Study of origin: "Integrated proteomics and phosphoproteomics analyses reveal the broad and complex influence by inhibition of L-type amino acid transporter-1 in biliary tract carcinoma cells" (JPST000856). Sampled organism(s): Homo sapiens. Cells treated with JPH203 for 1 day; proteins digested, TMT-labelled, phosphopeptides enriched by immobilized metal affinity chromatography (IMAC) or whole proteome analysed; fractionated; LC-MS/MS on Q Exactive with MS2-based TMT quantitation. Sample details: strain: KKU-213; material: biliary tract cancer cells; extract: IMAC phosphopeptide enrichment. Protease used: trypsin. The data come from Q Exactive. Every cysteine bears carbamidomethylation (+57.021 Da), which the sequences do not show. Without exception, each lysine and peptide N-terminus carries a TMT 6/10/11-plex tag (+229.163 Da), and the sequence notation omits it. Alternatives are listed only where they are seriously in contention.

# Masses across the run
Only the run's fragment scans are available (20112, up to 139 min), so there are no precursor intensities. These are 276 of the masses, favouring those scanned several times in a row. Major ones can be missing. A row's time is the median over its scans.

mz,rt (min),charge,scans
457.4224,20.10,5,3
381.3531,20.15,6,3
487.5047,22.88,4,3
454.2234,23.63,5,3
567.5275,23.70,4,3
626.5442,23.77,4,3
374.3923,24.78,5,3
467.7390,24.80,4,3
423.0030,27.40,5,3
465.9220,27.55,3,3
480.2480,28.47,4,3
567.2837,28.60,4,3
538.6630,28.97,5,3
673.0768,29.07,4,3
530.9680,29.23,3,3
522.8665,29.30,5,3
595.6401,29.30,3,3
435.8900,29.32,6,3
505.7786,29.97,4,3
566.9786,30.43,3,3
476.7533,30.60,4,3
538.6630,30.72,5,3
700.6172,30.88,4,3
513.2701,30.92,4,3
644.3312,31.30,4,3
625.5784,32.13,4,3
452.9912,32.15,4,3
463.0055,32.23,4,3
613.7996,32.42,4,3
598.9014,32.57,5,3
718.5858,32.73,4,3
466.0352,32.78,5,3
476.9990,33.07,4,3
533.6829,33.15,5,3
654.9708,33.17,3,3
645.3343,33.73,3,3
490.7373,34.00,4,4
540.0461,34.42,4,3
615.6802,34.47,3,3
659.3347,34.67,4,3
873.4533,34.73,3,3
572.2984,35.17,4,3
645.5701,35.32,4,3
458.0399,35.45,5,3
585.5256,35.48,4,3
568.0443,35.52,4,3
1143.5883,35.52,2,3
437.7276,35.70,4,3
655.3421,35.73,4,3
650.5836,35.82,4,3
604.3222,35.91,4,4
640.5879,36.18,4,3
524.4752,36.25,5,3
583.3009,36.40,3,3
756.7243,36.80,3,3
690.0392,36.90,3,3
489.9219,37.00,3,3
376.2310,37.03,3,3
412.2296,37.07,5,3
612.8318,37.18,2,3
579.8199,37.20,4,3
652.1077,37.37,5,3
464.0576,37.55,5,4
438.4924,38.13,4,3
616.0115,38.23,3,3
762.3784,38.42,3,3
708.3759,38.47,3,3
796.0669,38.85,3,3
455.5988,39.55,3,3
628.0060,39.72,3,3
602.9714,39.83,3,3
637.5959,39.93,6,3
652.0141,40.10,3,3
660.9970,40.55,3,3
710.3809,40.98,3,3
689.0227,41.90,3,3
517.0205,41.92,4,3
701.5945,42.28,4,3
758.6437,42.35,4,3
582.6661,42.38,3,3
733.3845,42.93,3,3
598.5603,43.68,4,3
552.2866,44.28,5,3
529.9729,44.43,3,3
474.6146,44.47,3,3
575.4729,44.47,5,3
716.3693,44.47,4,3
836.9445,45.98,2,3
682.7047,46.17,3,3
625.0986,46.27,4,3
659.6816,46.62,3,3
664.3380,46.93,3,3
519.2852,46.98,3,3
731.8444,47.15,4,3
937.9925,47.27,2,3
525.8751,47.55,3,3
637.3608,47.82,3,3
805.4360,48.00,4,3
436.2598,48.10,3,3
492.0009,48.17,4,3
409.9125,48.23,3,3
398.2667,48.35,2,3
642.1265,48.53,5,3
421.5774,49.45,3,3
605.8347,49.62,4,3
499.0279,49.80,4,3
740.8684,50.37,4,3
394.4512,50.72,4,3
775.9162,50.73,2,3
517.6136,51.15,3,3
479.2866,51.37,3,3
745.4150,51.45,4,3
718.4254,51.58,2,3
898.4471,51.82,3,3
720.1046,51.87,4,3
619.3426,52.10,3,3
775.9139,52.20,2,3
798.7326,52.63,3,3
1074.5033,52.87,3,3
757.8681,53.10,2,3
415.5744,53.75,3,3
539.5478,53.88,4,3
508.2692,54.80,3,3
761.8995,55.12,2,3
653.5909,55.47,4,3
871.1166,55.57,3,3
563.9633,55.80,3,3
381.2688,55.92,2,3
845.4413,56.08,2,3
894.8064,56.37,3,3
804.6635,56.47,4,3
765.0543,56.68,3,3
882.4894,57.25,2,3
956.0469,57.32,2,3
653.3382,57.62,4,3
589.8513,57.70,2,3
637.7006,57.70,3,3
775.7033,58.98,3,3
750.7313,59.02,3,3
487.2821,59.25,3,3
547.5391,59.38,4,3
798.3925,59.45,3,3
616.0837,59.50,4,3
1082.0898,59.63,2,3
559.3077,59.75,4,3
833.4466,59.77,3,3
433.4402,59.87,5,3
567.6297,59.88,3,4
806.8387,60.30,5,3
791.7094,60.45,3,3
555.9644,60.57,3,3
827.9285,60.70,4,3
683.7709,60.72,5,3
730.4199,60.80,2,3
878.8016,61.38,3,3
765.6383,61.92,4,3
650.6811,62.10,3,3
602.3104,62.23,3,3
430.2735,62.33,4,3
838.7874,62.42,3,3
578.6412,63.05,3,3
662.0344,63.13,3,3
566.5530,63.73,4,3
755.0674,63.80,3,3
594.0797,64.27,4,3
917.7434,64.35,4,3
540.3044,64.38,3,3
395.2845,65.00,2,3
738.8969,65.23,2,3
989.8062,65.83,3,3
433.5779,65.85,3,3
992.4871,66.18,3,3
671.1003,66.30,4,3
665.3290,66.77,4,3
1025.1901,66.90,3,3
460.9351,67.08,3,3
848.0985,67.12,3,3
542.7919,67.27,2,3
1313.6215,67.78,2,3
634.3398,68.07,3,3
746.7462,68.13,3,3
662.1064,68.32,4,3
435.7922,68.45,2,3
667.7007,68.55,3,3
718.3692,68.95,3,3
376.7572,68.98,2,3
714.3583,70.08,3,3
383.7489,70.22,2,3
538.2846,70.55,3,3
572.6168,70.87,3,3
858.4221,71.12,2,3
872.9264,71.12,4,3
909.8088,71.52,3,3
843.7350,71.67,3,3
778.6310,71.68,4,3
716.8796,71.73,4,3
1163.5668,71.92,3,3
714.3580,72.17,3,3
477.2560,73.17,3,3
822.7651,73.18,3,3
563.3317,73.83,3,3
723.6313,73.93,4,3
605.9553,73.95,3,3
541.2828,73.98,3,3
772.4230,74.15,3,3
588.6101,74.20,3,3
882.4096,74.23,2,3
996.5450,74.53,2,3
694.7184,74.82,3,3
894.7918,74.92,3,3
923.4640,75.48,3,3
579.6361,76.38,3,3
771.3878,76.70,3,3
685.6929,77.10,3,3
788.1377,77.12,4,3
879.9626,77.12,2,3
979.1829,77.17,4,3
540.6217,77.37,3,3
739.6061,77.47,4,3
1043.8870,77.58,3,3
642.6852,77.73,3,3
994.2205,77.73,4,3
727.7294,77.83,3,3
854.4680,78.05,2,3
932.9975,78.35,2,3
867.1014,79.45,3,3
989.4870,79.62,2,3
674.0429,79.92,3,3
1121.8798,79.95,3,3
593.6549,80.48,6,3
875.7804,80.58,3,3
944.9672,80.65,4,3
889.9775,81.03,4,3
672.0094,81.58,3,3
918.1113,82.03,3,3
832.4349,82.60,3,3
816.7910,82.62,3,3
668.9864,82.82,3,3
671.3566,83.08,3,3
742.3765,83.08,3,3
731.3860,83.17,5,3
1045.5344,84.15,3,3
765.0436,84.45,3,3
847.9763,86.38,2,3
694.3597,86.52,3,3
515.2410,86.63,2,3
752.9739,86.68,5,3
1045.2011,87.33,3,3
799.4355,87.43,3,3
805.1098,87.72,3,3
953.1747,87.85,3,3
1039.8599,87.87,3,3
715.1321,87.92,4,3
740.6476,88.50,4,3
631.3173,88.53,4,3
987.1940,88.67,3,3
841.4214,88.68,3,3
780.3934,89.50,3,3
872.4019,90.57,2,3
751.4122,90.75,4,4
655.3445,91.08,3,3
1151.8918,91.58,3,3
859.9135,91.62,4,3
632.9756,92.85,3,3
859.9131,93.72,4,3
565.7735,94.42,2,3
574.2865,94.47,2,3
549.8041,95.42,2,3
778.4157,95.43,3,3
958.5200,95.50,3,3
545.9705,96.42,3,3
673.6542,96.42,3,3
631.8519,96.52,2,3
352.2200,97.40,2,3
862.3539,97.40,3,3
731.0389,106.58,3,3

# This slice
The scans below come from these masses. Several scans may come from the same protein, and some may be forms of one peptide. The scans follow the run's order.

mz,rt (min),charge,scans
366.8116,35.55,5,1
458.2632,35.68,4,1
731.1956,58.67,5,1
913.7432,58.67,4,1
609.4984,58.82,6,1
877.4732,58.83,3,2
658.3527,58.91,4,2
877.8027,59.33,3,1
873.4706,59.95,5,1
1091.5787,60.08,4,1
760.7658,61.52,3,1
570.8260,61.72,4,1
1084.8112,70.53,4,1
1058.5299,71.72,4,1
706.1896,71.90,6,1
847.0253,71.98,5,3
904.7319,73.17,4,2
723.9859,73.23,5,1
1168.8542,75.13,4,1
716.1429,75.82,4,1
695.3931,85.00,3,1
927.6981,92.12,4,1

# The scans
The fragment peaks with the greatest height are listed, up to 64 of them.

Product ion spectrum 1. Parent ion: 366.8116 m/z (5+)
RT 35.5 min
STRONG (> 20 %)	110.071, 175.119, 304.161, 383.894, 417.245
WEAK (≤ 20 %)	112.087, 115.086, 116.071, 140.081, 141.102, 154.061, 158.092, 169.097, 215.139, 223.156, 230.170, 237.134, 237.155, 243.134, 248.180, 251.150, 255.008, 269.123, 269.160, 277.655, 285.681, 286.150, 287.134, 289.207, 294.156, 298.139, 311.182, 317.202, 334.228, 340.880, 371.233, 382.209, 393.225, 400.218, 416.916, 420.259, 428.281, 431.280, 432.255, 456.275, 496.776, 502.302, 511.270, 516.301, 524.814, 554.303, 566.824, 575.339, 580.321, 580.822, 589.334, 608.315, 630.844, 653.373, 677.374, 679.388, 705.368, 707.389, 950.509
Ions assigned: y1+ +R = 175.12, y2+ +E = 304.16, y3+ +L = 417.25, y4+ +H = 554.30, y4++ = 277.66, y5+ +V = 653.37, y8+ +PAE = 950.51, y11++ +PGR = 630.84, b1+ +S = 317.20, b2++ +R = 237.16, b3++ +P = 285.68, b8++ = 524.81, b9++ +E = 589.33, b9+++ = 393.23, y1-NH3+ = 158.09, y2-H2O+ = 286.15, y2-NH3+ = 287.13, y3-NH3+ = 400.22, b2-NH3+ = 456.28, b6-NH3++ = 432.26, b8-NH3++ = 516.30, b9-NH3++ = 580.82, a1+ = 289.21, PA-CO internal = 141.10, PA internal = 169.10, LE-CO internal = 215.14, HL-CO internal = 223.16, VH internal = 237.13, LE internal = 243.13, HL internal = 251.15, PAE internal = 298.14, PGR internal = 311.18, PGRPAE internal = 608.32, immonium H = 110.07, immonium R-NH3 = 112.09, intact tag = 230.17
Candidate sequences:
1. SRPPGRPAEVHLER: 99%

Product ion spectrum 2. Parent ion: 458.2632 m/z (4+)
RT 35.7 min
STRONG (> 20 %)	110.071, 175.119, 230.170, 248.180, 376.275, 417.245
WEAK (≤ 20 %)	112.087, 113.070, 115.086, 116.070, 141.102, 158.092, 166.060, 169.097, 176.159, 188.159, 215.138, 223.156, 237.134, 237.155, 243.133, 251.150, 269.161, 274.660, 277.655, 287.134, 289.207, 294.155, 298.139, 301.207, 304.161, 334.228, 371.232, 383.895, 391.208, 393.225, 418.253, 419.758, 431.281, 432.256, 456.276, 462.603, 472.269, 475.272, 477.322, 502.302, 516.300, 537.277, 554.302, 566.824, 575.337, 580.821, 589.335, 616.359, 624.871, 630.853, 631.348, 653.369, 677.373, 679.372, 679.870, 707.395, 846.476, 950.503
Same neutral mass as scan 1, in a different charge state and at about the same time. Shared peaks include scan 1's b9+++, y1+, y2+, y3+, y4+, y4++, y5+ and y8+.
Ions assigned: y1+ +R = 175.12, y2+ +E = 304.16, y3+ +L = 417.25, y4+ +H = 554.30, y4++ = 277.66, y5+ +V = 653.37, y8+ +PAE = 950.50, y12++ = 679.37, b2++ +SR = 237.16, b9++ = 589.34, b9+++ = 393.23, b11++ +VH = 707.40, y1-NH3+ = 158.09, y2-NH3+ = 287.13, y4-NH3+ = 537.28, b2-NH3+ = 456.28, b6-NH3++ = 432.26, b8-NH3++ = 516.30, b9-NH3++ = 580.82, a1+ = 289.21, PA-CO internal = 141.10, PA internal = 169.10, LE-CO internal = 215.14, HL-CO internal = 223.16, VH internal = 237.13, LE internal = 243.13, HL internal = 251.15, PAE internal = 298.14, immonium H = 110.07, immonium R-NH3 = 112.09, intact tag = 230.17, y12++ isotope = 679.87
Candidate sequences:
1. SRPPGRPAEVHLER: 99%

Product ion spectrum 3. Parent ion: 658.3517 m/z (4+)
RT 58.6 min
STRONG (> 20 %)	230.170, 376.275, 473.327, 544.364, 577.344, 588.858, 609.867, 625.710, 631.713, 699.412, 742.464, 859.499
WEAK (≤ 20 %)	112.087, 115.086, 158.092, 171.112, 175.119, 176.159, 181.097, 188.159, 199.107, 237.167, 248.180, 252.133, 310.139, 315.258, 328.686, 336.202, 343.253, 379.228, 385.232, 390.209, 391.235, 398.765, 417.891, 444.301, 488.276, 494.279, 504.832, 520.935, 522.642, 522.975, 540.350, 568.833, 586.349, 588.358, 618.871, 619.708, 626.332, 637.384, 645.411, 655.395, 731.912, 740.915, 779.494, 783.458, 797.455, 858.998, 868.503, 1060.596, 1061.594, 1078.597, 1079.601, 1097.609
Ions assigned: y1+ +K = 376.28, y2+ +P = 473.33, y2++ = 237.17, y3+ +A = 544.36, y4+ +T = 645.41, y5+ +P = 742.46, b6+++ = 390.21, b4-H3PO4++ = 328.69, b7-H3PO4++ = 626.33, immonium R-NH3 = 112.09, intact tag = 230.17
Candidate sequences:
1. NRSS[Phospho]GKT[Phospho]PETLVPTAPK: 50%
2. NRS[Phospho]SGKT[Phospho]PETLVPTAPK: 35%
3. other: 15%
Too few site-determining ions to place the modification firmly.

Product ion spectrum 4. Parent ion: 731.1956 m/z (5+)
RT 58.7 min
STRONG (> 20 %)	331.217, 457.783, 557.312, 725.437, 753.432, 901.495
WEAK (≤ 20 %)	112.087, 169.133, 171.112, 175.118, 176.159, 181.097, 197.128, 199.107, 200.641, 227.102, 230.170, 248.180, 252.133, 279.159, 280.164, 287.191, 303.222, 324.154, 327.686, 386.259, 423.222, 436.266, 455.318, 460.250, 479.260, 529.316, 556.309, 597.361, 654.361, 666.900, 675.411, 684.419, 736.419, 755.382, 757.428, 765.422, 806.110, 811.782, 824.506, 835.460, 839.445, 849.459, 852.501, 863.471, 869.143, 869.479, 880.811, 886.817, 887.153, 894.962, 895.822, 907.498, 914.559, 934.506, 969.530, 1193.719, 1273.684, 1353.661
Ions assigned: y1+ +R = 175.12, y4+ +PTS = 460.25, y6+ +PK = 914.56, y6++ = 457.78, b1+ +T = 331.22, b3+ +PE = 557.31, b4+ +P = 654.36, b5+ +V = 753.43, b6+ +V = 852.50, y9-H3PO4+ = 1193.72, y9-H2O+ = 1273.68, y9-H3PO4++ = 597.36, y10-H3PO4++ = 675.41, y16-H3PO4++ = 969.53, a1+ = 303.22, a3+ = 529.32, a5+ = 725.44, a6+ = 824.51, PV-CO internal = 169.13, PT-CO internal = 171.11, PT-H2O internal = 181.10, PV internal = 197.13, PT internal = 199.11, PE internal = 227.10, PEP internal = 324.15, PEPV internal = 423.22, PK internal = 455.32, immonium R-NH3 = 112.09, intact tag = 230.17
Candidate sequences:
1. TPEPVVPTAPELRPSTSTDRPVT[Phospho]PKPTSR: 90%

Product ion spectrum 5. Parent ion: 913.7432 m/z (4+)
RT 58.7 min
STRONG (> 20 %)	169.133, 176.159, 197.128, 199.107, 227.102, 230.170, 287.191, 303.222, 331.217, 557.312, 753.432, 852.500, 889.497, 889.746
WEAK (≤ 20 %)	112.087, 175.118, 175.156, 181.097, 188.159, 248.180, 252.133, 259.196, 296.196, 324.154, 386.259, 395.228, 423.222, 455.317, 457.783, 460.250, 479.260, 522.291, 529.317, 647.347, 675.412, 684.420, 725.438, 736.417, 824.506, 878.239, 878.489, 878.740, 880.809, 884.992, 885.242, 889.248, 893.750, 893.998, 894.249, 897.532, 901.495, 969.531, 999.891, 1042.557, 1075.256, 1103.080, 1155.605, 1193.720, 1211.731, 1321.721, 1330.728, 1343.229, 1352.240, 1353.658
Same neutral mass as scan 4, in a different charge state and at about the same time. The peaks in common include that scan's b1+, b3+, b5+, b6+, y1+, y4+ and y6++.
Ions assigned: y1+ +R = 175.12, y4+ +PTS = 460.25, y6++ +PK = 457.78, b1+ +T = 331.22, b3+ +PE = 557.31, b5+ +PV = 753.43, b6+ +V = 852.50, b19++ = 1103.08, y6-NH3+ = 897.53, y9-H3PO4+ = 1193.72, y10-H3PO4++ = 675.41, y16-H3PO4++ = 969.53, a1+ = 303.22, a3+ = 529.32, a5+ = 725.44, a6+ = 824.51, prec-H3PO4++++ = 889.25, PVV internal = 296.20, PEP internal = 324.15, PEPV internal = 423.22, PEPVV internal = 522.29, immonium R-NH3 = 112.09, intact tag = 230.17, prec-H3PO4++++ isotope = 889.50, prec-H3PO4++++ 2nd isotope = 889.75
Candidate sequences:
1. TPEPVVPTAPELRPSTSTDRPVT[Phospho]PKPTSR: 55%
2. TPEPVVPTAPELRPS[Phospho]TSTDRPVTPKPTSR: 10%
3. TPEPVVPTAPELRPSTS[Phospho]TDRPVTPKPTSR: 10%
4. TPEPVVPTAPELRPST[Phospho]STDRPVTPKPTSR: 5%
5. other: 20%
Too few site-determining ions to place the modification firmly.

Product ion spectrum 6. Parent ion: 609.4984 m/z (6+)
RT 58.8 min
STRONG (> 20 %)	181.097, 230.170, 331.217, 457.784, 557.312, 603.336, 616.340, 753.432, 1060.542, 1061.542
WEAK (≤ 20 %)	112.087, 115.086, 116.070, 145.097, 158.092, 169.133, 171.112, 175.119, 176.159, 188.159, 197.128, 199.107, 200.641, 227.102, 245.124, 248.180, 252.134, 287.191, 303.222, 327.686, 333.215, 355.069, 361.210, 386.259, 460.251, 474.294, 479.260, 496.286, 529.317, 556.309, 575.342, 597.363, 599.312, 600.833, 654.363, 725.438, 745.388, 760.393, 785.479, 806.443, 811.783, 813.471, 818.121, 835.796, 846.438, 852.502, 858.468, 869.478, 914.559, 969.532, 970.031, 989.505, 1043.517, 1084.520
Same neutral mass as scan 4, at another charge and at about the same time. The peaks in common include scan 4's b3+, b4+, b5+, b6+, y1+, y4+, y6+ and y6++.
Ions assigned: y1+ +R = 175.12, y4+ +PTS = 460.25, y6+ +PK = 914.56, y6++ = 457.78, b1+ +T = 331.22, b3+ +PE = 557.31, b4+ +P = 654.36, b5+ +V = 753.43, b6+ +V = 852.50, y1-NH3+ = 158.09, y2-NH3+ = 245.12, y9-H3PO4++ = 597.36, y16-H3PO4++ = 969.53, a1+ = 303.22, a3+ = 529.32, a5+ = 725.44, PELR internal = 496.29, immonium R-NH3 = 112.09, intact tag = 230.17, y16-H3PO4++ isotope = 970.03
Candidate sequences:
1. TPEPVVPTAPELRPSTSTDRPVT[Phospho]PKPTSR: 65%
2. TPEPVVPTAPELRPS[Phospho]TSTDRPVTPKPTSR: 5%
3. TPEPVVPTAPELRPSTS[Phospho]TDRPVTPKPTSR: 5%
4. other: 25%
Too few site-determining ions to place the modification firmly.

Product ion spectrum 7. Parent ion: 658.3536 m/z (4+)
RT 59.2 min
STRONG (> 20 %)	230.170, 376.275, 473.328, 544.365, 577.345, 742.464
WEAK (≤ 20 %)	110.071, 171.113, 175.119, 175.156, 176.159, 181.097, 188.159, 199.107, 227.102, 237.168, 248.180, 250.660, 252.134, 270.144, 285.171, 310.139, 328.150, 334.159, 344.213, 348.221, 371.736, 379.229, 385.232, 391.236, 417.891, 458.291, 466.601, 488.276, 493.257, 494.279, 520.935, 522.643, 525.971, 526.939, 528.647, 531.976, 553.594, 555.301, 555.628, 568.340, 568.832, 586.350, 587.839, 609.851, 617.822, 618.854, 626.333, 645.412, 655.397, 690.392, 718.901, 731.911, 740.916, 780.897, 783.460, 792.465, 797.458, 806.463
Ions assigned: y1+ +K = 376.28, y2+ +P = 473.33, y2++ = 237.17, y3+ +A = 544.37, y4+ +T = 645.41, y5+ +P = 742.46, y5++ = 371.74, b1+ +N = 344.21, b2++ +R = 250.66, b3++ +S[Phospho] = 334.16, b3-H3PO4++ = 285.17, b7-H3PO4++ = 626.33, PT-CO internal = 171.11, PT-H2O internal = 181.10, PT internal = 199.11, PE internal = 227.10, PTA-H2O internal = 252.13, PTA internal = 270.14, PET-H2O internal = 310.14, PET internal = 328.15, intact tag = 230.17
Candidate sequences:
1. NRS[Phospho]SGKT[Phospho]PETLVPTAPK: 60%
2. NRS[Phospho]SGKTPET[Phospho]LVPTAPK: 15%
3. NRS[Phospho]S[Phospho]GKTPETLVPTAPK: 10%
4. NRSSGKT[Phospho]PET[Phospho]LVPTAPK: 5%
Too few site-determining ions to place the modification firmly.

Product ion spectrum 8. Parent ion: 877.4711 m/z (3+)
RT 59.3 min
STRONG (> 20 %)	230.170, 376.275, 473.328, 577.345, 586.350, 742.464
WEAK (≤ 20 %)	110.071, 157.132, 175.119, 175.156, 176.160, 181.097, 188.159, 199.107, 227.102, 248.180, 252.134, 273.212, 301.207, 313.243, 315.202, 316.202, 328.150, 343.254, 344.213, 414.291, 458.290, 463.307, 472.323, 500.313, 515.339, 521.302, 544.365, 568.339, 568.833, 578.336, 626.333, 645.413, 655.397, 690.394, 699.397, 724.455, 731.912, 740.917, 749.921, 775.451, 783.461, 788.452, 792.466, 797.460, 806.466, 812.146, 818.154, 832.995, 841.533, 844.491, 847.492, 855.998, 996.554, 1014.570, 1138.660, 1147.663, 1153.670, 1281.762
Ions assigned: y1+ +K = 376.28, y2+ +P = 473.33, y3+ +A = 544.37, y4+ +T = 645.41, y5+ +P = 742.46, y6+ +V = 841.53, y10+ = 1281.76, b1+ +N = 344.21, b2+ +R = 500.31, y5-H2O+ = 724.46, b7-H3PO4++ = 626.33, a2+ = 472.32, PT-H2O internal = 181.10, PT internal = 199.11, PE internal = 227.10, PET internal = 328.15, intact tag = 230.17
Candidate sequences:
1. NRS[Phospho]SGKT[Phospho]PETLVPTAPK: 30%
2. NRSSGKT[Phospho]PET[Phospho]LVPTAPK: 25%
3. NRSS[Phospho]GKT[Phospho]PETLVPTAPK: 20%
4. NRS[Phospho]SGKTPET[Phospho]LVPTAPK: 5%
5. other: 20%
Too few site-determining ions to place the modification firmly.

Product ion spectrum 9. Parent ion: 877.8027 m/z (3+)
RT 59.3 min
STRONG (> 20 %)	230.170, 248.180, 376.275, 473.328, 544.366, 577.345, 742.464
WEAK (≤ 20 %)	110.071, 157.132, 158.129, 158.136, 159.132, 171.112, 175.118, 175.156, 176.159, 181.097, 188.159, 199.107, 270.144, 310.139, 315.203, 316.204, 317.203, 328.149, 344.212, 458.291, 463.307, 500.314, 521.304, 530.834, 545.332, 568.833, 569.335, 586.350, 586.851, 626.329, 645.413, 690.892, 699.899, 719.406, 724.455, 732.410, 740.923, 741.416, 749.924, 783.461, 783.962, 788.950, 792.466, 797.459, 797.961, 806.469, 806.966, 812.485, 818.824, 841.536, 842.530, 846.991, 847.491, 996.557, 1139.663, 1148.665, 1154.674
Ions assigned: y1+ +K = 376.28, y2+ +P = 473.33, y3+ +A = 544.37, y4+ +T = 645.41, y5+ +P = 742.46, y6+ +V = 841.54, b1+ +N = 344.21, b2+ +R = 500.31, y5-H2O+ = 724.46, b3-H2O+ = 569.34, b7-H3PO4++ = 586.35, b7-H2O++ = 626.33, PT-CO internal = 171.11, PT-H2O internal = 181.10, PT internal = 199.11, PTA internal = 270.14, intact tag = 230.17, b7-H3PO4++ isotope = 586.85
Candidate sequences:
1. NRSSGKT[Phospho]PET[Phospho]LVPTAPK at M+1: 40%
2. NRS[Phospho]SGKT[Phospho]PETLVPTAPK at M+1: 20%
3. NRS[Phospho]SGKTPET[Phospho]LVPTAPK at M+1: 15%
4. NRSS[Phospho]GKT[Phospho]PETLVPTAPK at M+1: 5%
5. other: 20%
Too few site-determining ions to place the modification firmly.

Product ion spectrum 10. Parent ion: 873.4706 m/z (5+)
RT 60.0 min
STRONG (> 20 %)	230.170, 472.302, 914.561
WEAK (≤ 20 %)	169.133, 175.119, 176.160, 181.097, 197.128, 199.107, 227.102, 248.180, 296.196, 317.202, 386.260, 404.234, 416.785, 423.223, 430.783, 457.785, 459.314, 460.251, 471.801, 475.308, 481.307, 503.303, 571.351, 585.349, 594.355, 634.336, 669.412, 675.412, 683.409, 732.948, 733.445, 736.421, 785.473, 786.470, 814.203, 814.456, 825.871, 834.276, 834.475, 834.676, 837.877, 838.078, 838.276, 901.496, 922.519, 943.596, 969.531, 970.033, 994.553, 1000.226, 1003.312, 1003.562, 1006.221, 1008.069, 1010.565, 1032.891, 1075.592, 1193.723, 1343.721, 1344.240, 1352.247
Ions assigned: y1+ +R = 175.12, y4+ +PTS = 460.25, y6+ +PK = 914.56, y6++ = 457.79, b1+ +S = 317.20, b2+ +S = 404.23, b3+ +V = 503.30, b4++ +K = 430.78, b7++ +T[Phospho]PE = 634.34, y9-H3PO4+ = 1193.72, y10-H3PO4++ = 675.41, y16-H3PO4++ = 969.53, b5-H3PO4+ = 943.60, b5-H3PO4++ = 472.30, b7-H3PO4++ = 585.35, b9-H3PO4++ = 683.41, b10-H3PO4++ = 732.95, a3+ = 475.31, PVV internal = 296.20, PEPV internal = 423.22, intact tag = 230.17, b10-H3PO4++ isotope = 733.45, y16-H3PO4++ isotope = 970.03
Candidate sequences:
1. SSVKT[Phospho]PEPVVPTAPELRPSTSTDRPVT[Phospho]PKPTSR at M+1: 90%

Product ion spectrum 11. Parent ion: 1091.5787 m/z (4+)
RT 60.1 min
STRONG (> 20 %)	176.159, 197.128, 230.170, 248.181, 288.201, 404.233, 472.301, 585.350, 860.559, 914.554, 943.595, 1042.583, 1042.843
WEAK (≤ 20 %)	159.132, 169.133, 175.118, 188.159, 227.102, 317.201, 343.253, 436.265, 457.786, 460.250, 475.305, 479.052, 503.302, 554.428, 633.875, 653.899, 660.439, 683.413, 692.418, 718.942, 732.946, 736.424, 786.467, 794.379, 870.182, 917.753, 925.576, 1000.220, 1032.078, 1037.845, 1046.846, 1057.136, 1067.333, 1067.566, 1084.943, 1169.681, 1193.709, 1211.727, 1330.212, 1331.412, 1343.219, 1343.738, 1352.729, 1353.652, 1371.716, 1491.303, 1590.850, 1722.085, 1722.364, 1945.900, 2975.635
Ions assigned: y1+ +R = 175.12, y4+ +PTS = 460.25, y6+ +PK = 914.55, y6++ = 457.79, y9+ +PVT = 1211.73, b1+ +S = 317.20, b2+ +S = 404.23, b3+ +V = 503.30, b4+ +K = 860.56, y9-H2O+ = 1193.71, b5-H3PO4+ = 943.60, b5-H3PO4++ = 472.30, b7-H3PO4+ = 1169.68, b7-H3PO4++ = 585.35, b8-H3PO4++ = 633.88, b9-H3PO4++ = 683.41, b10-H3PO4++ = 732.95, a3+ = 475.31, PV-CO internal = 169.13, PV internal = 197.13, PE internal = 227.10, intact tag = 230.17
Candidate sequences:
1. SSVKT[Phospho]PEPVVPTAPELRPS[Phospho]TSTDRPVTPKPTSR at M+1: 20%
2. SSVKT[Phospho]PEPVVPTAPELRPSTS[Phospho]TDRPVTPKPTSR at M+1: 15%
3. SSVKT[Phospho]PEPVVPTAPELRPSTSTDRPVT[Phospho]PKPTSR at M+1: 15%
4. SSVKT[Phospho]PEPVVPT[Phospho]APELRPSTSTDRPVTPKPTSR at M+1: 10%
5. other: 40%
Too few site-determining ions to place the modification firmly.

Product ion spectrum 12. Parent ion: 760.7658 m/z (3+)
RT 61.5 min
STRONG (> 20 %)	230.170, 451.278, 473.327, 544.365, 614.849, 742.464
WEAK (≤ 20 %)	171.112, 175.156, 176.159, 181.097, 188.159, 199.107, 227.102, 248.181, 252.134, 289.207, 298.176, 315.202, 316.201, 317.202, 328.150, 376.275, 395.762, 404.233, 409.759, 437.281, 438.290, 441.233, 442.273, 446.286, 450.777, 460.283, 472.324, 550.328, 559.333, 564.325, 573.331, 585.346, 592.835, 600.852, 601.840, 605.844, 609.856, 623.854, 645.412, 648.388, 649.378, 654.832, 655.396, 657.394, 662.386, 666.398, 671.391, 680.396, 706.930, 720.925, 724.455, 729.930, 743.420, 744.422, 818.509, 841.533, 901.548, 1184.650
Ions assigned: y1+ +K = 376.28, y2+ +P = 473.33, y3+ +A = 544.37, y4+ +T = 645.41, y5+ +P = 742.46, y6+ +V = 841.53, b1+ +S = 317.20, b2+ +S = 404.23, b4+ +GK = 818.51, b4++ = 409.76, y5-H2O+ = 724.46, b5-H3PO4+ = 901.55, b5-H3PO4++ = 451.28, b7-H3PO4++ = 564.33, b8-H3PO4++ = 614.85, b8-H2O++ = 654.83, b9-H3PO4++ = 671.39, b10-H3PO4++ = 720.93, a1+ = 289.21, PT-CO internal = 171.11, PT-H2O internal = 181.10, PT internal = 199.11, PE internal = 227.10, VPT internal = 298.18, PET internal = 328.15, PETL internal = 441.23, intact tag = 230.17
Candidate sequences:
1. SSGKT[Phospho]PETLVPTAPK: 90%
2. SSGKTPET[Phospho]LVPTAPK: 5%
Too few site-determining ions to place the modification firmly.

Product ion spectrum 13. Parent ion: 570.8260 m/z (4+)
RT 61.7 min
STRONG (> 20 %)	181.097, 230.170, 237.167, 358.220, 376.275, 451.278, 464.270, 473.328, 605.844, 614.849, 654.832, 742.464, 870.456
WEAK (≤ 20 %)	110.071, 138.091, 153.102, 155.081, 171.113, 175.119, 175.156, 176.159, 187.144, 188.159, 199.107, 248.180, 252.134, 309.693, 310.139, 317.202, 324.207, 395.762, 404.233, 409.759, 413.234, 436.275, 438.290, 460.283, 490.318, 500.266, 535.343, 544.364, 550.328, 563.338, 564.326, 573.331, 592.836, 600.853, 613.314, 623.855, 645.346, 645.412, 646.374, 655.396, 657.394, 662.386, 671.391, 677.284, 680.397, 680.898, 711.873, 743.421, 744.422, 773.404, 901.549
Same neutral mass as scan 12, at another charge and at about the same time. Shared peaks include that scan's b1+, b2+, b4++, y1+, y2+, y3+, y4+ and y5+.
Ions assigned: y1+ +K = 376.28, y2+ +P = 473.33, y2++ = 237.17, y3+ +A = 544.36, y4+ +T = 645.41, y5+ +P = 742.46, b1+ +S = 317.20, b2+ +S = 404.23, b4++ +GK = 409.76, b5++ +T[Phospho] = 500.27, b7++ +PE = 613.31, b5-H3PO4+ = 901.55, b5-H3PO4++ = 451.28, b7-H3PO4++ = 564.33, b8-H3PO4++ = 614.85, b8-H2O++ = 654.83, b9-H3PO4++ = 671.39, b9-NH3++ = 711.87, PT-CO internal = 171.11, PT-H2O internal = 181.10, PT internal = 199.11, intact tag = 230.17
Candidate sequences:
1. SSGKT[Phospho]PETLVPTAPK: 98%

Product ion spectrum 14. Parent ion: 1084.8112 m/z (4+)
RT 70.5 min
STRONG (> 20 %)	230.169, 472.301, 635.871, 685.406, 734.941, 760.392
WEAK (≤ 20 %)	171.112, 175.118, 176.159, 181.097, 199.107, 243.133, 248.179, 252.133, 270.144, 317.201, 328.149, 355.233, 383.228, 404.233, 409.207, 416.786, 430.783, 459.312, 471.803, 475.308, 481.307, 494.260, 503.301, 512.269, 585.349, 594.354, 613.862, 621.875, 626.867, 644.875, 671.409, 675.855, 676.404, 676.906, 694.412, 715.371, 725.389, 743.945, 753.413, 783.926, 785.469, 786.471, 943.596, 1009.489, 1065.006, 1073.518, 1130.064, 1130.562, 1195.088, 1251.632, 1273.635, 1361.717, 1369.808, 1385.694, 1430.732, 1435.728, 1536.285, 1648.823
Ions assigned: y1+ +R = 175.12, y7+ = 760.39, y12+ = 1273.64, y13++ +R = 715.37, y19++ = 1009.49, y20++ +Q = 1073.52, y21++ +L = 1130.06, y26++ = 1385.69, b1+ +S = 317.20, b2+ +S = 404.23, b3+ +V = 503.30, b4++ +K = 430.78, b10++ = 783.93, y20-NH3++ = 1065.01, b5-H3PO4+ = 943.60, b5-H3PO4++ = 472.30, b7-H3PO4++ = 585.35, b8-H3PO4++ = 635.87, b8-H2O++ = 675.86, b9-H3PO4+ = 1369.81, b9-H3PO4++ = 685.41, b9-H2O++ = 725.39, b10-H3PO4++ = 734.94, a3+ = 475.31, PT-CO internal = 171.11, PT-H2O internal = 181.10, PT internal = 199.11, LE internal = 243.13, PTA-H2O internal = 252.13, PTA internal = 270.14, PET internal = 328.15, PTAL internal = 383.23, PTALE internal = 512.27, intact tag = 230.17, y21++ isotope = 1130.56
Candidate sequences:
1. SSVKT[Phospho]PETVVPTALELQPSTSTDRPVTSEPTSQATR: 80%
2. SSVKTPET[Phospho]VVPTALELQPSTSTDRPVTSEPTSQATR: 10%
Too few site-determining ions to place the modification firmly.

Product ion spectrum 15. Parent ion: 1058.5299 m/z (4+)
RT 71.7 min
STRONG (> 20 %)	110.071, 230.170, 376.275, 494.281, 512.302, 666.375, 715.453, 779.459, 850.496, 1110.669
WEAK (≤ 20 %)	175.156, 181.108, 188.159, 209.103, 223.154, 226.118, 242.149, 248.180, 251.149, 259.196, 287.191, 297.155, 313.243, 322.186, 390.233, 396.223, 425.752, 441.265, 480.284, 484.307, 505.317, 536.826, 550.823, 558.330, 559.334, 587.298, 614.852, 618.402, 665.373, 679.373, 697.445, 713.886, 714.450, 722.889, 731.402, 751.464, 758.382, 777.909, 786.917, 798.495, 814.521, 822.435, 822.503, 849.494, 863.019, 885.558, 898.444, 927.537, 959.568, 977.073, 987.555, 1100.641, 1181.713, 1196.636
Ions assigned: y1+ +K = 376.28, y2+ +E = 505.32, y3+ +L = 618.40, y4+ +P = 715.45, y5+ +V = 814.52, y6+ +A = 885.56, y8+ +PQ = 1110.67, y9+ +A = 1181.71, y11++ +GK = 798.50, y12++ +E = 863.02, y13++ +E = 927.54, y14++ +V = 977.07, b1+ +G = 287.19, b3+ +PG = 441.27, b4+ +A = 512.30, b6+ +PG = 666.38, b7+ +L = 779.46, b8+ +A = 850.50, b9+ +H = 987.56, b9++ = 494.28, b10+ +L = 1100.64, b10++ = 550.82, b11++ +Q = 614.85, b12++ +E = 679.37, b13++ +S = 722.89, b14++ +Q = 786.92, b15++ +A = 822.44, y4-H2O+ = 697.45, b13-H2O++ = 713.89, b14-H2O++ = 777.91, a1+ = 259.20, a4+ = 484.31, a7+ = 751.46, a8+ = 822.50, AH-CO internal = 181.11, AH internal = 209.10, HL-CO internal = 223.15, PQ internal = 226.12, LQ internal = 242.15, HL internal = 251.15, APQ internal = 297.16, LAH internal = 322.19, PQAV internal = 396.22, immonium H = 110.07, intact tag = 230.17
Candidate sequences:
1. GPGAPGLAHLQESQAGS[Phospho]DT[Phospho]DVEEGKAPQAVPLEK: 90%
2. GPGAPGLAHLQES[Phospho]QAGS[Phospho]DTDVEEGKAPQAVPLEK: 5%
Too few site-determining ions to place the modification firmly.

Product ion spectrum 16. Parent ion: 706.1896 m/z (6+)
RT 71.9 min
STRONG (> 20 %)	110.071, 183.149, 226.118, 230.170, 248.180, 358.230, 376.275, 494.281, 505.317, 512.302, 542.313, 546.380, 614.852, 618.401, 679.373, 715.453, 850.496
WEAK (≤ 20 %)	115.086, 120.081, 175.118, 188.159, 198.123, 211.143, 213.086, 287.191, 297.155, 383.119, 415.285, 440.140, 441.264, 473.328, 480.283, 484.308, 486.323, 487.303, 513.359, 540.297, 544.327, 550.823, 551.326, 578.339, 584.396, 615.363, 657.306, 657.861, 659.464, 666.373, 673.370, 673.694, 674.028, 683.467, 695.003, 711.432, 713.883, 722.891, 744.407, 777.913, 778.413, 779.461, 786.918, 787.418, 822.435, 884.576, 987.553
Ions assigned: y1+ +K = 376.28, y2+ +E = 505.32, y3+ +L = 618.40, y4+ +P = 715.45, y4++ = 358.23, b1+ +G = 287.19, b3+ +PG = 441.26, b4+ +A = 512.30, b6+ +PG = 666.37, b7+ +L = 779.46, b8+ +A = 850.50, b9+ +H = 987.55, b9++ = 494.28, b10++ +L = 550.82, b11++ +Q = 614.85, b12++ +E = 679.37, b13++ +S = 722.89, b14++ +Q = 786.92, b15++ +A = 822.44, y2-H2O+ = 487.30, b13-H2O++ = 713.88, b14-H2O++ = 777.91, a4+ = 484.31, PL-CO internal = 183.15, PQ-CO internal = 198.12, PL internal = 211.14, PQ internal = 226.12, APQ internal = 297.16, GK internal = 415.29, GKA internal = 486.32, EGK internal = 544.33, EGKA internal = 615.36, EEGK internal = 673.37, immonium H = 110.07, intact tag = 230.17, b10++ isotope = 551.33, b14-H2O++ isotope = 778.41, b14++ isotope = 787.42
Candidate sequences:
1. GPGAPGLAHLQESQAGS[Phospho]DT[Phospho]DVEEGKAPQAVPLEK at M+1: 80%
2. GPGAPGLAHLQES[Phospho]QAGS[Phospho]DTDVEEGKAPQAVPLEK at M+1: 5%
3. GPGAPGLAHLQES[Phospho]QAGSDT[Phospho]DVEEGKAPQAVPLEK at M+1: 5%
Too few site-determining ions to place the modification firmly.

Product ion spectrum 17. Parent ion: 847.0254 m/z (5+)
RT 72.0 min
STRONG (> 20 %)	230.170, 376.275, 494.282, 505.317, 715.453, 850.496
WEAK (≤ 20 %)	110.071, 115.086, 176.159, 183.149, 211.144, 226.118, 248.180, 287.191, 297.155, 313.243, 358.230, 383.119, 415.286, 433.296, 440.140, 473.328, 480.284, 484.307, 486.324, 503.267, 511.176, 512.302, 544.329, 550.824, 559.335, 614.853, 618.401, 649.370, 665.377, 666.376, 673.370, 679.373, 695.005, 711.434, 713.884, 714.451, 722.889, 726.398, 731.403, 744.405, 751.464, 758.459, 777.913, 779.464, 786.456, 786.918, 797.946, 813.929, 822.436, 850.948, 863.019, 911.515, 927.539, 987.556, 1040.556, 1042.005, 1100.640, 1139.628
Same neutral mass as scan 15, at another charge and at about the same time. Shared peaks include scan 15's b14++, b15++, y1+, y2+, y3+, y4+, y12++ and y13++.
Ions assigned: y1+ +K = 376.28, y2+ +E = 505.32, y3+ +L = 618.40, y4+ +P = 715.45, y4++ = 358.23, y12++ = 863.02, y13++ +E = 927.54, b1+ +G = 287.19, b4+ +PGA = 512.30, b6+ +PG = 666.38, b7+ +L = 779.46, b8+ +A = 850.50, b9+ +H = 987.56, b9++ = 494.28, b10+ +L = 1100.64, b10++ = 550.82, b11++ +Q = 614.85, b12++ +E = 679.37, b13++ +S = 722.89, b14++ +Q = 786.92, b15++ +A = 822.44, b16++ +G = 850.95, b13-H2O++ = 713.88, b14-H2O++ = 777.91, b15-NH3++ = 813.93, a4+ = 484.31, a7+ = 751.46, PL-CO internal = 183.15, PL internal = 211.14, PQ internal = 226.12, APQ internal = 297.16, GK internal = 415.29, GKA internal = 486.32, EGK internal = 544.33, EEGK internal = 673.37, immonium H = 110.07, intact tag = 230.17
Candidate sequences:
1. GPGAPGLAHLQESQAGS[Phospho]DT[Phospho]DVEEGKAPQAVPLEK: 90%

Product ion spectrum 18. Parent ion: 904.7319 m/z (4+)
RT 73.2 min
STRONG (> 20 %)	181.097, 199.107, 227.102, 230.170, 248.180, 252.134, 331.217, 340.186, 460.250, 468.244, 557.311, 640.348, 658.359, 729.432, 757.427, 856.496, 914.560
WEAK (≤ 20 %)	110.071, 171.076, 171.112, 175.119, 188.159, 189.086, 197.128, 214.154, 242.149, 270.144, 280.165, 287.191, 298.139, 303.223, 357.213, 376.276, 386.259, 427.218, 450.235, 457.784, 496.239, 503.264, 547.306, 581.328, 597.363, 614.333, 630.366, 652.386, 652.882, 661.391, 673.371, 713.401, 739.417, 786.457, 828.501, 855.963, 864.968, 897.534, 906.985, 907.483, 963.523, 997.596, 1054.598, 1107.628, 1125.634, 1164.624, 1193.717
Ions assigned: y1+ +R = 175.12, y4+ +PTS = 460.25, y6+ +PK = 914.56, y6++ = 457.78, b1+ +T = 331.22, b3+ +PE = 557.31, b4+ +T = 658.36, b5+ +V = 757.43, b6+ +V = 856.50, b8+ +PT = 1054.60, b9+ +A = 1125.63, y6-NH3+ = 897.53, y7-H3PO4+ = 997.60, y9-H3PO4+ = 1193.72, y9-H3PO4++ = 597.36, y10-H3PO4++ = 661.39, y15-H3PO4++ = 906.99, y16-H3PO4++ = 963.52, b4-H2O+ = 640.35, b5-H2O+ = 739.42, b9-H2O+ = 1107.63, a1+ = 303.22, a4+ = 630.37, a5+ = 729.43, a6+ = 828.50, ST-H2O internal = 171.08, PT-CO internal = 171.11, PT-H2O internal = 181.10, ST internal = 189.09, VP internal = 197.13, PT internal = 199.11, LQ-CO internal = 214.15, PE internal = 227.10, LQ internal = 242.15, PTA-H2O internal = 252.13, PTA internal = 270.14, APE internal = 298.14, PEL internal = 340.19, PETV internal = 427.22, PELQ internal = 468.24, PTAPE internal = 496.24, PELQI internal = 581.33, intact tag = 230.17, y15-H3PO4++ isotope = 907.48
Candidate sequences:
1. TPETVVPTAPELQISTSTDQPVT[Phospho]PKPTSR: 99%

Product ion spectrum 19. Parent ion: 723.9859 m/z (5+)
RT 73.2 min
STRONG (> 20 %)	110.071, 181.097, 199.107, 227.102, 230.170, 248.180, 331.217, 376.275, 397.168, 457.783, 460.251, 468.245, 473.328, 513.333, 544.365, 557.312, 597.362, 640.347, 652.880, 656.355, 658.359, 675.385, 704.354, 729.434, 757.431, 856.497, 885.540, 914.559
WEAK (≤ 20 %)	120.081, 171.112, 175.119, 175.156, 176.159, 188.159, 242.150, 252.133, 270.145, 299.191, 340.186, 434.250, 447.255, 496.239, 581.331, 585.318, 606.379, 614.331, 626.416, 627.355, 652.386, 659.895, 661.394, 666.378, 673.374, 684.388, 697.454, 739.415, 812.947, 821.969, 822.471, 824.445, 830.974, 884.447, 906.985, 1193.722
The same neutral mass as scan 18, in a different charge state and at about the same time. The peaks in common include scan 18's b3+, b4+, b5+, b6+, y1+, y4+, y6+ and y6++.
Ions assigned: y1+ +R = 175.12, y4+ +PTS = 460.25, y6+ +PK = 914.56, y6++ = 457.78, b1+ +T = 331.22, b3+ +PE = 557.31, b4+ +T = 658.36, b5+ +V = 757.43, b6+ +V = 856.50, y9-H3PO4+ = 1193.72, y9-H3PO4++ = 597.36, y10-H3PO4++ = 661.39, y13-H3PO4++ = 812.95, y15-H3PO4++ = 906.99, b4-H2O+ = 640.35, b5-H2O+ = 739.42, a5+ = 729.43, PTA-H2O internal = 252.13, PTA internal = 270.15, PEL internal = 340.19, PELQ internal = 468.25, PTAPE internal = 496.24, PELQI internal = 581.33, intact tag = 230.17
Candidate sequences:
1. TPETVVPTAPELQISTSTDQPVT[Phospho]PKPTSR: 90%

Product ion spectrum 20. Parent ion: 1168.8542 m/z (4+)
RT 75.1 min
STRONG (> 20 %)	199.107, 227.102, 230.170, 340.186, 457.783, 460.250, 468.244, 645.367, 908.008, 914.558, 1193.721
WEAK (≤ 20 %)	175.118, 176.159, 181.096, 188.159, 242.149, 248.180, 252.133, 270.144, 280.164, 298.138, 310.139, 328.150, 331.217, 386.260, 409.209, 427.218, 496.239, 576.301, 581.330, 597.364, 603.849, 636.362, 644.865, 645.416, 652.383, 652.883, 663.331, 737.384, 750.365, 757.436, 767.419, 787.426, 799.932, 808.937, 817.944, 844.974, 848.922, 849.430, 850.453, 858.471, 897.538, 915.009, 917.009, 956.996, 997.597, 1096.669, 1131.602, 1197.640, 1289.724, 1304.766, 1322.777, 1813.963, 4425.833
Compared with scan 18, the neutral mass is about 1056.49 Da heavier. The peaks in common include that scan's b1+, y1+, y4+, y6+ and y6++.
Ions assigned: y1+ +R = 175.12, y4+ +PTS = 460.25, y6+ +PK = 914.56, y6++ = 457.78, b1+ +T = 331.22, b3+ +NM = 576.30, b4+ +S = 663.33, b5+ +S = 750.37, b6+ +V = 849.43, b7++ +K = 603.85, b13++ = 957.00, y6-NH3+ = 897.54, y7-H3PO4+ = 997.60, y8-H3PO4+ = 1096.67, y9-H3PO4+ = 1193.72, y9-H3PO4++ = 597.36, b8-H3PO4+ = 1289.72, b8-H3PO4++ = 645.37, b11-H3PO4++ = 808.94, b11-H2O++ = 848.92, b12-H3PO4++ = 858.47, b13-H3PO4++ = 908.01, PT-H2O internal = 181.10, PT internal = 199.11, PE internal = 227.10, LQ internal = 242.15, PTA-H2O internal = 252.13, PTA internal = 270.14, APE internal = 298.14, PET-H2O internal = 310.14, PET internal = 328.15, PEL internal = 340.19, PETV internal = 427.22, PELQ internal = 468.24, PTAPE internal = 496.24, PELQI internal = 581.33, intact tag = 230.17
Candidate sequences:
1. TNMSSVKT[Phospho]PETVVPTAPELQISTSTDQPVT[Phospho]PKPTSR: 85%
2. other: 15%

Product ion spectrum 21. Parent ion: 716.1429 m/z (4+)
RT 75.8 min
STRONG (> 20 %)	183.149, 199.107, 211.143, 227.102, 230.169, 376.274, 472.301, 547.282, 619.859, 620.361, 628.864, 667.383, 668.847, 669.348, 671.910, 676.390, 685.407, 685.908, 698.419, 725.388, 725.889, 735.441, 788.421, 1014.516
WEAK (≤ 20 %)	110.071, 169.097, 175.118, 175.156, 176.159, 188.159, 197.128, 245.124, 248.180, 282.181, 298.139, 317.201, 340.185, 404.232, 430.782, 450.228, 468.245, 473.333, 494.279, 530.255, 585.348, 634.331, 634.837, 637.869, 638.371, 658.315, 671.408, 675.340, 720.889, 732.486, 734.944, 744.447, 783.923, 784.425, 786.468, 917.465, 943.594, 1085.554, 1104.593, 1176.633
Ions assigned: y1+ +R = 175.12, y4+ +STS = 450.23, y5+ +P = 547.28, y6+ +Q = 675.34, y7+ +L = 788.42, y8+ +E = 917.47, y9+ +P = 1014.52, y10+ +A = 1085.55, b1+ +S = 317.20, b2+ +S = 404.23, b4++ +VK = 430.78, b7++ +T[Phospho]PE = 634.33, b10++ +SIV = 783.92, y2-NH3+ = 245.12, y5-NH3+ = 530.26, y6-NH3+ = 658.32, b5-H3PO4+ = 943.59, b5-H3PO4++ = 472.30, b7-H3PO4++ = 585.35, b8-H3PO4++ = 628.86, b8-H2O++ = 668.85, b9-H3PO4++ = 685.41, b9-H2O++ = 725.39, b10-H3PO4++ = 734.94, AP internal = 169.10, PI-CO internal = 183.15, VP internal = 197.13, PE-CO internal = 199.11, PI internal = 211.14, PE internal = 227.10, PIA internal = 282.18, APE internal = 298.14, PEL internal = 340.19, PELQ internal = 468.25, intact tag = 230.17, b7++ isotope = 634.84, b8-H2O++ isotope = 669.35, b9-H3PO4++ isotope = 685.91, b9-H2O++ isotope = 725.89, b10-H3PO4++ isotope = 735.44, b10++ isotope = 784.43
Candidate sequences:
1. SSVKT[Phospho]PESIVPIAPELQPSTSR: 99%

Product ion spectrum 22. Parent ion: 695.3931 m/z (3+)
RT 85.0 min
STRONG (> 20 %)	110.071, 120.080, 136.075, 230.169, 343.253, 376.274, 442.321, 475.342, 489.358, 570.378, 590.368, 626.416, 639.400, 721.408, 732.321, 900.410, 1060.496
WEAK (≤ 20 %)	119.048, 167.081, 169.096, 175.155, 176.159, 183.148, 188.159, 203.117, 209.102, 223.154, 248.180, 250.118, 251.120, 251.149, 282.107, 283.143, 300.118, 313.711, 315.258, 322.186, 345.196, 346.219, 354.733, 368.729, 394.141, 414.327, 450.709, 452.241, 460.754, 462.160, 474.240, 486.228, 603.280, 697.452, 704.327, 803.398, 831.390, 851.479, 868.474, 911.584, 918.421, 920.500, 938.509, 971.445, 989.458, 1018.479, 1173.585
Ions assigned: y1+ +K = 376.27, y2+ +L = 489.36, y3+ +H = 626.42, y3++ = 313.71, y4+ +A = 697.45, y6+ +TL = 911.58, b1+ +D = 345.20, b2+ +E = 474.24, b3+ +E = 603.28, b4+ +E = 732.32, b5+ +V = 831.39, b6+ +S = 918.42, b7+ +A = 989.46, b8+ +A = 1060.50, b9+ +L = 1173.59, b6-H2O+ = 900.41, b7-H2O+ = 971.45, a4+ = 704.33, a5+ = 803.40, LAH internal = 322.19, immonium H = 110.07, intact tag = 230.17
Candidate sequences:
1. DEEEVSAALTLAHLK: 99%

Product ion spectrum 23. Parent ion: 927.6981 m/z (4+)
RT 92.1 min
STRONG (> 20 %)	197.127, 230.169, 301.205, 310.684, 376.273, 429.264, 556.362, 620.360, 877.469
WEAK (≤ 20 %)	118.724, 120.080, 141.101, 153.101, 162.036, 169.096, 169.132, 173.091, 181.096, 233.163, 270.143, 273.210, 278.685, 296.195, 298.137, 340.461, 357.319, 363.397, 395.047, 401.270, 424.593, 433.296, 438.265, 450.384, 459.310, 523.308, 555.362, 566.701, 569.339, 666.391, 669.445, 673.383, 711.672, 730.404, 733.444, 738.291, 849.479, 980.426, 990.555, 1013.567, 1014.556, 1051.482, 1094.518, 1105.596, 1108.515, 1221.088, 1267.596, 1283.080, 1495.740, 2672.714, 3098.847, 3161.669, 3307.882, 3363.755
Ions assigned: y1+ +K = 376.27, y2+ +M[Oxidation] = 523.31, y3+ +P = 620.36, y3++ = 310.68, y4+ +I = 733.44, b1+ +A = 301.21, b2+ +Q = 429.26, b4+ +PF = 673.38, b5+ +G = 730.40, b6+ +F = 877.47, b7+ +I = 990.56, y2-CH4SO+ = 459.31, y3-CH4SO+ = 556.36, y3-CH4SO++ = 278.69, y4-CH4SO+ = 669.45, a1+ = 273.21, a2+ = 401.27, a6+ = 849.48, PA-CO internal = 141.10, PA internal = 169.10, PV-CO internal = 169.13, PV internal = 197.13, PVV internal = 296.20, immonium F = 120.08, intact tag = 230.17
Candidate sequences:
1. AQPFGFIDS[Phospho]DTDAEEERIPAT[Phospho]PVVIPM[Oxidation]K: 50%
2. AQPFGFIDSDT[Phospho]DAEEERIPAT[Phospho]PVVIPM[Oxidation]K: 30%
3. AQPFGFIDS[Phospho]DT[Phospho]DAEEERIPATPVVIPM[Oxidation]K: 10%
Too few site-determining ions to place the modification firmly.

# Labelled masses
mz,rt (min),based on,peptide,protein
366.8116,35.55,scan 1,SRPPGRPAEVHLER,MDC1
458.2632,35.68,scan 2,SRPPGRPAEVHLER,MDC1
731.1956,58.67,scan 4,TPEPVVPTAPELRPSTSTDRPVT[Phospho]PKPTSR,MDC1
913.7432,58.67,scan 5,TPEPVVPTAPELRPSTSTDRPVT[Phospho]PKPTSR (uncertain),"MDC1, if the peptide is right"
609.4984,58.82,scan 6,TPEPVVPTAPELRPSTSTDRPVT[Phospho]PKPTSR (uncertain),"MDC1, if the peptide is right"
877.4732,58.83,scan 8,NRS[Phospho]SGKT[Phospho]PETLVPTAPK (site uncertain),MDC1
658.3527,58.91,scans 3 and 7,NRS[Phospho]SGKT[Phospho]PETLVPTAPK (site uncertain),MDC1
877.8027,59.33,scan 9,NRSSGKT[Phospho]PET[Phospho]LVPTAPK at M+1 (site uncertain),MDC1
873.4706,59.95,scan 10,SSVKT[Phospho]PEPVVPTAPELRPSTSTDRPVT[Phospho]PKPTSR at M+1,MDC1
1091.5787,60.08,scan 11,SSVKT[Phospho]PEPVVPTAPELRPS[Phospho]TSTDRPVTPKPTSR at M+1 (only a guess),"MDC1, if the peptide is right"
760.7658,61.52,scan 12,SSGKT[Phospho]PETLVPTAPK (site uncertain),MDC1
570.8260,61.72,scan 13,SSGKT[Phospho]PETLVPTAPK,MDC1
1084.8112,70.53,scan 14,SSVKT[Phospho]PETVVPTALELQPSTSTDRPVTSEPTSQATR (site uncertain),MDC1
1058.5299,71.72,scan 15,GPGAPGLAHLQESQAGS[Phospho]DT[Phospho]DVEEGKAPQAVPLEK (site uncertain),MDC1
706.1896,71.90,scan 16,GPGAPGLAHLQESQAGS[Phospho]DT[Phospho]DVEEGKAPQAVPLEK at M+1 (site uncertain),MDC1
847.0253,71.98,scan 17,GPGAPGLAHLQESQAGS[Phospho]DT[Phospho]DVEEGKAPQAVPLEK,MDC1
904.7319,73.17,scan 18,TPETVVPTAPELQISTSTDQPVT[Phospho]PKPTSR,MDC1
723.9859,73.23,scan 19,TPETVVPTAPELQISTSTDQPVT[Phospho]PKPTSR,MDC1
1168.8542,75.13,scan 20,TNMSSVKT[Phospho]PETVVPTAPELQISTSTDQPVT[Phospho]PKPTSR,MDC1
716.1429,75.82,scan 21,SSVKT[Phospho]PESIVPIAPELQPSTSR,MDC1
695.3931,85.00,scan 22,DEEEVSAALTLAHLK,MDC1
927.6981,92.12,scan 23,AQPFGFIDS[Phospho]DTDAEEERIPAT[Phospho]PVVIPM[Oxidation]K (site uncertain),MDC1

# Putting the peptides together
- Scans 1, 2, 3, 4, 7, 8, 9, 10, 12, 13, 14, 15, 16, 17, 18, 19, 20, 21, 22 and 23: 12 peptides of Mediator of DNA damage checkpoint protein 1 (MDC1, Q14676). These scans cover residues 307-348, 360-393, 406-420, 1194-1229, 1276-1308, 1314-1349, 1397-1413 and 1563-1584 of its 2089 residues. Scans 5, 6 and 11 may belong here too.